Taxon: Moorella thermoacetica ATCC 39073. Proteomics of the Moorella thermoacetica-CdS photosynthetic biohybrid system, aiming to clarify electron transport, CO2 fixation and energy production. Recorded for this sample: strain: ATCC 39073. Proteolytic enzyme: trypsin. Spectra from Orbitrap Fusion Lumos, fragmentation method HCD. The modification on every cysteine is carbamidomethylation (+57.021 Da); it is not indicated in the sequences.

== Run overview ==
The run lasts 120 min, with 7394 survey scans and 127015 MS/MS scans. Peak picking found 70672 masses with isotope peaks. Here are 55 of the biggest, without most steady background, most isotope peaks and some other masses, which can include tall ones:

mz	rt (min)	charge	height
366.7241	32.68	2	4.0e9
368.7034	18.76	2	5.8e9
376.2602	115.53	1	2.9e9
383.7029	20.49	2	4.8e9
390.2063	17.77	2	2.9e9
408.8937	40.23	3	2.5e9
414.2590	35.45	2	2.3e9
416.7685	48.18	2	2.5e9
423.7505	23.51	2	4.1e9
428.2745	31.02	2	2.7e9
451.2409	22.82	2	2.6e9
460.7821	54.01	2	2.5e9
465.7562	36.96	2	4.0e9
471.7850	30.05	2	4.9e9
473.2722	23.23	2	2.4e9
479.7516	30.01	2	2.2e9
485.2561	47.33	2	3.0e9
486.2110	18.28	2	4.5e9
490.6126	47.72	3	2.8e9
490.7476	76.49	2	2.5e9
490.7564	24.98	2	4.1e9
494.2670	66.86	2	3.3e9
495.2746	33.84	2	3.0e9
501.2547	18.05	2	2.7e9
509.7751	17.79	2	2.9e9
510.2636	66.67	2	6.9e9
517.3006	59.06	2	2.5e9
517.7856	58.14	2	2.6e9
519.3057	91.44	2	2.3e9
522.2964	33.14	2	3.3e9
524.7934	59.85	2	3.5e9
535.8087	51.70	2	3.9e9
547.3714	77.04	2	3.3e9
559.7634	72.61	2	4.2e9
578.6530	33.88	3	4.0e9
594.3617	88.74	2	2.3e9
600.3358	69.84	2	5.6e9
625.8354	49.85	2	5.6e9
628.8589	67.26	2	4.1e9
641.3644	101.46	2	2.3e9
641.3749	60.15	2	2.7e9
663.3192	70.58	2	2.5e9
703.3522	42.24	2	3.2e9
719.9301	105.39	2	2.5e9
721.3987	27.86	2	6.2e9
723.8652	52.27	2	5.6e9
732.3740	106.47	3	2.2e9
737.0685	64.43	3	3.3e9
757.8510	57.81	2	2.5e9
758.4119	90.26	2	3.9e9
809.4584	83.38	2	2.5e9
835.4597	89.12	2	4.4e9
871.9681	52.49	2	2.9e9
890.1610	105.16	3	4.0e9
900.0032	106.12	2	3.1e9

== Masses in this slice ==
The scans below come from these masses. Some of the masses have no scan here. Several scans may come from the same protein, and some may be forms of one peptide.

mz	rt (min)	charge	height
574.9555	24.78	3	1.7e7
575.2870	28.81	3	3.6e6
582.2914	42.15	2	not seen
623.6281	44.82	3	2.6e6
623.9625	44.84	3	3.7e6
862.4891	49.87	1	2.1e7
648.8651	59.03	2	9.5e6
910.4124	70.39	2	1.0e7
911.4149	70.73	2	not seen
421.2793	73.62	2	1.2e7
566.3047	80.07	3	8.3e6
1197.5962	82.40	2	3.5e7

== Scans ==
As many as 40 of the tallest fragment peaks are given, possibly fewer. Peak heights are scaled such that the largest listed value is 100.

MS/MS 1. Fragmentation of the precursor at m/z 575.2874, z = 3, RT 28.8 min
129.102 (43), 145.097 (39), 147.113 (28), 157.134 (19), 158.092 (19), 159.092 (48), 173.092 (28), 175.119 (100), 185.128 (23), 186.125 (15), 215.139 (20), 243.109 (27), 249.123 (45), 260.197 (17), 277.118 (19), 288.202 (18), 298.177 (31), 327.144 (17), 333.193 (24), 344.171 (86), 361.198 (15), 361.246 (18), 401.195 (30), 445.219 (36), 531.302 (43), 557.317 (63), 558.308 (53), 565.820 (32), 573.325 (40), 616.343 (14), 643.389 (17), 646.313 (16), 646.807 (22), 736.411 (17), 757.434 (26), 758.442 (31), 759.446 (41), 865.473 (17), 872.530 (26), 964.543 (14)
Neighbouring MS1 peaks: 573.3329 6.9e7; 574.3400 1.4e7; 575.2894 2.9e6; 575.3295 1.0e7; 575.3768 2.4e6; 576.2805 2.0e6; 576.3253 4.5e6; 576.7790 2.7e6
Ions assigned: {"175.119": "y1", "288.202": "y2", "643.389": "y6", "757.434": "y7", "173.092": "b2", "158.092": "y1-NH3", "646.313": "y12-NH3++", "145.097": "a2", "758.442": "y7 13C"}
Match: TALEQGDNHNAAVNLR selected as M+1, probability 0.40; TALEQGDN[Deamidated]HNAAVNLR, probability 0.15
The 1 Da shift has two readings: isotope or deamidation.
Source protein: Small ribosomal subunit protein bS20 (rpsT, Q2RKY2), if the peptide is right

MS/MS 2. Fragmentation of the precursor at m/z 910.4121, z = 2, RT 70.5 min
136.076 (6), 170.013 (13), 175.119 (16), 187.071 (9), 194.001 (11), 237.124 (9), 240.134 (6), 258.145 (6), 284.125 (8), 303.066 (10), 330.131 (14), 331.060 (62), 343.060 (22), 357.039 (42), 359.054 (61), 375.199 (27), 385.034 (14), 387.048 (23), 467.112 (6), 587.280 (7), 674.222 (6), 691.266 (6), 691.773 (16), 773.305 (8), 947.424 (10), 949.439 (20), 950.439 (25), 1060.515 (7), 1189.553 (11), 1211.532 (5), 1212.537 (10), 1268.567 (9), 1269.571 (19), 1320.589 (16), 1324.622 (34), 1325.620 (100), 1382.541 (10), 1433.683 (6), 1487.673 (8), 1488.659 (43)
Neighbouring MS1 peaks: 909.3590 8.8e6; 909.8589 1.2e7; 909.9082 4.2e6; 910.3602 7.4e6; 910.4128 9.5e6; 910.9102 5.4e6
Ions assigned: {"175.119": "y1", "947.424": "y8", "1060.515": "y9", "1189.553": "y10", "1320.589": "y11", "1433.683": "y12", "136.076": "imm. Y"}
Match: EAGEIMELNYGSTYSR, probability 0.90
Source protein: Ferric uptake regulator, Fur family (Moth_0822, Q2RKA0)

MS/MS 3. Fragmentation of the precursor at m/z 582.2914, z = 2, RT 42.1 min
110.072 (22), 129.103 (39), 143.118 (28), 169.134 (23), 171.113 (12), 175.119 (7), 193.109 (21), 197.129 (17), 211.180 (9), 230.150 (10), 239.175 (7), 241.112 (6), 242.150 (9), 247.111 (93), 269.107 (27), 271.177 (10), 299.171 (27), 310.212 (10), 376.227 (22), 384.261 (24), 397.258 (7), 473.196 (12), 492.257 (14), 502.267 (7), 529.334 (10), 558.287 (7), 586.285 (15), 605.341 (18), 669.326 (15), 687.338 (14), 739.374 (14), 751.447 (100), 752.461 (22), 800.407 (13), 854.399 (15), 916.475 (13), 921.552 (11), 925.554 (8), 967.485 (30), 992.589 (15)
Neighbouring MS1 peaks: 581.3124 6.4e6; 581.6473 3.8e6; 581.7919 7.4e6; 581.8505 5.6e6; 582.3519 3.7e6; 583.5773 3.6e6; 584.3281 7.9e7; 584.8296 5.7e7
Ions assigned: no ion series assigned
Match: no confident match

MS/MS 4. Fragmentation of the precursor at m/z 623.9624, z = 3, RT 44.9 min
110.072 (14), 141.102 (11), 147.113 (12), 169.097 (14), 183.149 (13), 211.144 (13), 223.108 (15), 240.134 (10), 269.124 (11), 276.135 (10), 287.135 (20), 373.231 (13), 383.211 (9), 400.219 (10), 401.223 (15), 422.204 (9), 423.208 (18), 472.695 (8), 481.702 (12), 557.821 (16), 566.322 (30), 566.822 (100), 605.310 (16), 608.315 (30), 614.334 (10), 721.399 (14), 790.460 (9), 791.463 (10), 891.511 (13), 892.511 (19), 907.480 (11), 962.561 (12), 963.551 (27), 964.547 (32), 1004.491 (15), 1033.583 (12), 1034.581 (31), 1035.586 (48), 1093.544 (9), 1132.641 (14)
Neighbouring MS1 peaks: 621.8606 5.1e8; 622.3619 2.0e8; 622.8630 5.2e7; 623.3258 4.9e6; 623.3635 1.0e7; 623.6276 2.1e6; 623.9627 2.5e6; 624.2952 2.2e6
Ions assigned: {"608.315": "y5", "721.399": "y6", "907.480": "y7", "1093.544": "y9", "481.702": "b9++", "1004.491": "y8-H2O", "472.695": "b9-H2O++", "110.072": "imm. H"}
Match: HTDSHPTADWIYAQAR selected as M+1, probability 0.90
Source protein: Ferric uptake regulator, Fur family (Moth_0822, Q2RKA0)

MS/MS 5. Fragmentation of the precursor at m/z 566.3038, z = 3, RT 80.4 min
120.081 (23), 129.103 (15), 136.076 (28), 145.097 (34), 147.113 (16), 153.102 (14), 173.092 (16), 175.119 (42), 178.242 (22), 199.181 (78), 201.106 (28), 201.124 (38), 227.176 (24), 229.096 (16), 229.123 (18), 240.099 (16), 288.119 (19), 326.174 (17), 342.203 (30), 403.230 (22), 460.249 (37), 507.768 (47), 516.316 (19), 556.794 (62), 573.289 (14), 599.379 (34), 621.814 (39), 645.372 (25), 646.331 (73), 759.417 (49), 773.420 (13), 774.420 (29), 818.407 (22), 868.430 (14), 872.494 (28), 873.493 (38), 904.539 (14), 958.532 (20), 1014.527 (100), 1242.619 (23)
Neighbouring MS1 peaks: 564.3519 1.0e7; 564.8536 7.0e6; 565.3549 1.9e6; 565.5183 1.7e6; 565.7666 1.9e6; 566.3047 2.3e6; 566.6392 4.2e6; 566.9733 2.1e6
Ions assigned: {"147.113": "y1", "818.407": "y6", "1014.527": "y8", "507.768": "y8++", "573.289": "y9++", "1242.619": "y10", "621.814": "y10++", "227.176": "b2", "342.203": "b3", "129.103": "y1-H2O", "199.181": "a2", "326.174": "internal-DLP", "136.076": "imm. Y"}
Match: IIDLPMPVHYELEK, probability 0.99
Source protein: Ferric uptake regulator, Fur family (Moth_0822, Q2RKA0)

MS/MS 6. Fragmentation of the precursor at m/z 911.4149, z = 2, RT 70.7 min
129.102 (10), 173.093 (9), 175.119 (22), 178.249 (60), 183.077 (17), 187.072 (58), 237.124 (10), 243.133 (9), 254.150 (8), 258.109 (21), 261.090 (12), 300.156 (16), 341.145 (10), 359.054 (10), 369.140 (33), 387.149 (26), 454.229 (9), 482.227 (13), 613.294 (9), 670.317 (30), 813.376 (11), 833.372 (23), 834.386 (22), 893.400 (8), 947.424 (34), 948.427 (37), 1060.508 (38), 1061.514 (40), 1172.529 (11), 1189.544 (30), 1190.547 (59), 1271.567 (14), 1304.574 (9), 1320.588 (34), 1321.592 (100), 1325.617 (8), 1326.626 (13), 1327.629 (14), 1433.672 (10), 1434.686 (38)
Ions assigned: {"175.119": "y1", "613.294": "y5", "670.317": "y6", "833.372": "y7", "947.424": "y8", "1060.508": "y9", "1189.544": "y10", "1320.588": "y11", "1433.672": "y12", "258.109": "b3", "387.149": "b4", "1172.529": "y10-NH3", "183.077": "b2-H2O", "369.140": "b4-H2O", "482.227": "b5-H2O", "173.093": "a2", "300.156": "internal-GEI", "948.427": "y8 13C", "1061.514": "y9 13C", "1190.547": "y10 13C", "1321.592": "y11 13C", "1434.686": "y12 13C"}
Match: EAGEIMELNYGSTYSR selected as M+2, probability 0.99
Source protein: Ferric uptake regulator, Fur family (Moth_0822, Q2RKA0)

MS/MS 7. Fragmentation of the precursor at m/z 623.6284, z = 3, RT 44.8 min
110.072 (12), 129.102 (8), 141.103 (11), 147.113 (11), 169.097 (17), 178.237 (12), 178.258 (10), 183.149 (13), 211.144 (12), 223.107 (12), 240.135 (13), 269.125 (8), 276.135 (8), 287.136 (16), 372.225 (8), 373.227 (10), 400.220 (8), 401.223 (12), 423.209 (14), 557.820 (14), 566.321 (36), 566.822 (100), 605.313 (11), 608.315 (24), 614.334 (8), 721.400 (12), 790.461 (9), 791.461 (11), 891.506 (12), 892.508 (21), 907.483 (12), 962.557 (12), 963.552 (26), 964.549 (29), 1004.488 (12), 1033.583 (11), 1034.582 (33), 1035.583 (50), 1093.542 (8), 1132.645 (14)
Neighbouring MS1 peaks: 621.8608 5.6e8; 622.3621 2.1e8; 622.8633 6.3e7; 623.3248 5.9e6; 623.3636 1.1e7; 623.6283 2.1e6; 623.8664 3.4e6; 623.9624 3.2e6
Ions assigned: {"608.315": "y5", "721.400": "y6", "907.483": "y7", "1093.542": "y9", "1004.488": "y8-H2O", "110.072": "imm. H"}
Match: HTDSHPTADWIYAQAR, probability 0.90
Source protein: Ferric uptake regulator, Fur family (Moth_0822, Q2RKA0)

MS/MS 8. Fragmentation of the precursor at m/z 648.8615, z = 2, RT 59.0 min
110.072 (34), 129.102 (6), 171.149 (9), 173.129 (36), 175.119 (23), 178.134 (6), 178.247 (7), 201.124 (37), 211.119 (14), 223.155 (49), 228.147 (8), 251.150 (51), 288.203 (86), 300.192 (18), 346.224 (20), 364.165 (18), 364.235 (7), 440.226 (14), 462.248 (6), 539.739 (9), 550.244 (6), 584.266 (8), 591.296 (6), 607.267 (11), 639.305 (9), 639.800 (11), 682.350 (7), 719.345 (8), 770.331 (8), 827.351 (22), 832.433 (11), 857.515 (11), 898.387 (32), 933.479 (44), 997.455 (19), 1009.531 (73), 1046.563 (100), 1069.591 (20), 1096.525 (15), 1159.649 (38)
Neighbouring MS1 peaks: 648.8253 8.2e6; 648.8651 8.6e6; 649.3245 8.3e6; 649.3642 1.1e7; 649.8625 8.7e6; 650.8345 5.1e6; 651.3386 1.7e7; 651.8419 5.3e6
Ions assigned: {"175.119": "y1", "462.248": "y3", "719.345": "y5", "832.433": "y6", "933.479": "y7", "1046.563": "y8", "1159.649": "y9", "251.150": "b2", "364.235": "b3", "346.224": "b3-H2O", "223.155": "a2", "110.072": "imm. H"}
Match: HLITLQEWTR, probability 0.90
Source protein: Ornithine carbamoyltransferase (Moth_1996, Q2RGZ7)
Probable second peptide in the scan: TVVVAGYGWCGK/2 at m/z 648.83, with b2 201.124, b3 300.192, y3 364.165, y4 550.244, y5 607.267, y6 770.331, y7 827.351, y8 898.387, y9 997.455, y10 1096.525

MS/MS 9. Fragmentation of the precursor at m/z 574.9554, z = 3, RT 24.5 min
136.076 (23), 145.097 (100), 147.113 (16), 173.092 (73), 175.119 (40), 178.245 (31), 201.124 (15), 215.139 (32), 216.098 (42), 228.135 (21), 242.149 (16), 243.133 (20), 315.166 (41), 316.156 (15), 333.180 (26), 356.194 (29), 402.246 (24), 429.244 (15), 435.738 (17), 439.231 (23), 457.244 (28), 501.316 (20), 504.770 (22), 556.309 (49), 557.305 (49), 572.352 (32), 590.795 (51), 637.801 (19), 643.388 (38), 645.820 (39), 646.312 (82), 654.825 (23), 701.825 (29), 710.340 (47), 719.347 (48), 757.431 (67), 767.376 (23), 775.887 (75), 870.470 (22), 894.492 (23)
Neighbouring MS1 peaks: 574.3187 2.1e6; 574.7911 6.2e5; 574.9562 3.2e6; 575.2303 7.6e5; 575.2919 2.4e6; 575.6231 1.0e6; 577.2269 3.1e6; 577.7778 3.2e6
Ions assigned: {"175.119": "y1", "402.246": "y3", "501.316": "y4", "572.352": "y5", "643.388": "y6", "757.431": "y7", "894.492": "y8", "504.770": "y9++", "590.795": "y11++", "654.825": "y12++", "719.347": "y13++", "775.887": "y14++", "173.092": "b2", "439.231": "y8-NH3++", "645.820": "y12-H2O++", "646.312": "y12-NH3++", "710.340": "y13-H2O++", "767.376": "y14-NH3++", "145.097": "a2", "215.139": "internal-LE-CO", "228.135": "internal-NL", "242.149": "internal-AAV", "243.133": "internal-LE", "356.194": "internal-NAAV"}
Match: TALEQGDNHNAAVNLR, probability 0.99
Source protein: Small ribosomal subunit protein bS20 (rpsT, Q2RKY2)

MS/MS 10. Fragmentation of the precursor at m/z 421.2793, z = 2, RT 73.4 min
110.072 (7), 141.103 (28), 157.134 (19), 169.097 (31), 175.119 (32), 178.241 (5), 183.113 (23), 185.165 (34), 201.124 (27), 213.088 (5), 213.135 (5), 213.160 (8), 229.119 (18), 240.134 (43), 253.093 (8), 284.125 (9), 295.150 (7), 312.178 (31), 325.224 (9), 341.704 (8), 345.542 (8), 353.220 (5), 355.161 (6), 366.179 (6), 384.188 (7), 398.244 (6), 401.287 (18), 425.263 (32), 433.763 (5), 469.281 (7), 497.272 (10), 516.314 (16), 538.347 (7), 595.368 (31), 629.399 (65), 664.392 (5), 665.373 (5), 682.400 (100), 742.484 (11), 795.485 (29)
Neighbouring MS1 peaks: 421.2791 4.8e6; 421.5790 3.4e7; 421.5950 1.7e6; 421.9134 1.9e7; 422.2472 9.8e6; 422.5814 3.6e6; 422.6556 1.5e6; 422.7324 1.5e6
Ions assigned: {"175.119": "y1", "401.287": "y3", "516.314": "y4", "629.399": "y5", "742.484": "y6", "213.160": "b2", "185.165": "a2"}
Match: VILDILR, probability 0.98
Source protein: Ferric uptake regulator, Fur family (Moth_0822, Q2RKA0)
Probable second peptide in the scan: LDPAAISGLLHR/3 at m/z 421.58, with b2 229.119, y2 312.178, y3 425.263, y4 538.347, y5 595.368, y6 682.400, y7 795.485

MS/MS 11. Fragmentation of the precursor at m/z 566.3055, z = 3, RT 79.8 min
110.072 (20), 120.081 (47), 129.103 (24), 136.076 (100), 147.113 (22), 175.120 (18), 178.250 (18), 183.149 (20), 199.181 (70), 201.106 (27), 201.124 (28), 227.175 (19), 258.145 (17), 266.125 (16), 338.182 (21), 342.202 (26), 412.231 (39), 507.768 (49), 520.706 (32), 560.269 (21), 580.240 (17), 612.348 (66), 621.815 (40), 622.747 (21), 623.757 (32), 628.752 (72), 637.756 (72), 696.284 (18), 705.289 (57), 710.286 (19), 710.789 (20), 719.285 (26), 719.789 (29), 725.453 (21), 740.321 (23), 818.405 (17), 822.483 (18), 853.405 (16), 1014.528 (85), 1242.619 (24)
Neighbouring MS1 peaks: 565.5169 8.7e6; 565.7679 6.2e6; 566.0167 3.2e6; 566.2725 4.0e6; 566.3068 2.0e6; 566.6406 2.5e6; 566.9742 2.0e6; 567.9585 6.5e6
The same precursor as scan 5. The peaks in common include scan 5's b2, b3, y1, y6, y8, y8++, y10 and y10++.
Ions assigned: {"147.113": "y1", "818.405": "y6", "1014.528": "y8", "507.768": "y8++", "1242.619": "y10", "621.815": "y10++", "227.175": "b2", "342.202": "b3", "129.103": "y1-H2O", "258.145": "y2-H2O", "199.181": "a2", "110.072": "imm. H", "136.076": "imm. Y"}
Match: IIDLPMPVHYELEK, probability 0.90
Source protein: Ferric uptake regulator, Fur family (Moth_0822, Q2RKA0)

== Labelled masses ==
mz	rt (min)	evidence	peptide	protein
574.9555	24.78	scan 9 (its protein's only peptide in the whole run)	TALEQGDNHNAAVNLR	rpsT (rests on one peptide)
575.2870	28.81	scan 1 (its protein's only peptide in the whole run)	TALEQGDNHNAAVNLR selected as M+1 (only a guess)	rpsT, if the peptide is right (rests on one peptide)
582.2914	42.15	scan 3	unassigned	-
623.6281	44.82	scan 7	HTDSHPTADWIYAQAR	Ferric uptake regulator, Fur family (Q2RKA0)
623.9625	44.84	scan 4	HTDSHPTADWIYAQAR selected as M+1	Ferric uptake regulator, Fur family (Q2RKA0)
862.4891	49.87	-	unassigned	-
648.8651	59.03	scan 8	HLITLQEWTR	Ornithine carbamoyltransferase (Q2RGZ7)
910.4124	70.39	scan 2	EAGEIMELNYGSTYSR	Ferric uptake regulator, Fur family (Q2RKA0)
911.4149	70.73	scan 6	EAGEIMELNYGSTYSR selected as M+2	Ferric uptake regulator, Fur family (Q2RKA0)
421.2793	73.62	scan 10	VILDILR	Ferric uptake regulator, Fur family (Q2RKA0)
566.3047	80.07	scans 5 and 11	IIDLPMPVHYELEK	Ferric uptake regulator, Fur family (Q2RKA0)
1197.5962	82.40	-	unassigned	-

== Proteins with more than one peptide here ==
- Scans 2, 4, 5, 6, 7, 10 and 11: 4 peptides of Ferric uptake regulator, Fur family (Moth_0822, Q2RKA0). These scans cover residues 7-29, 49-64 and 83-96 of its 126 residues.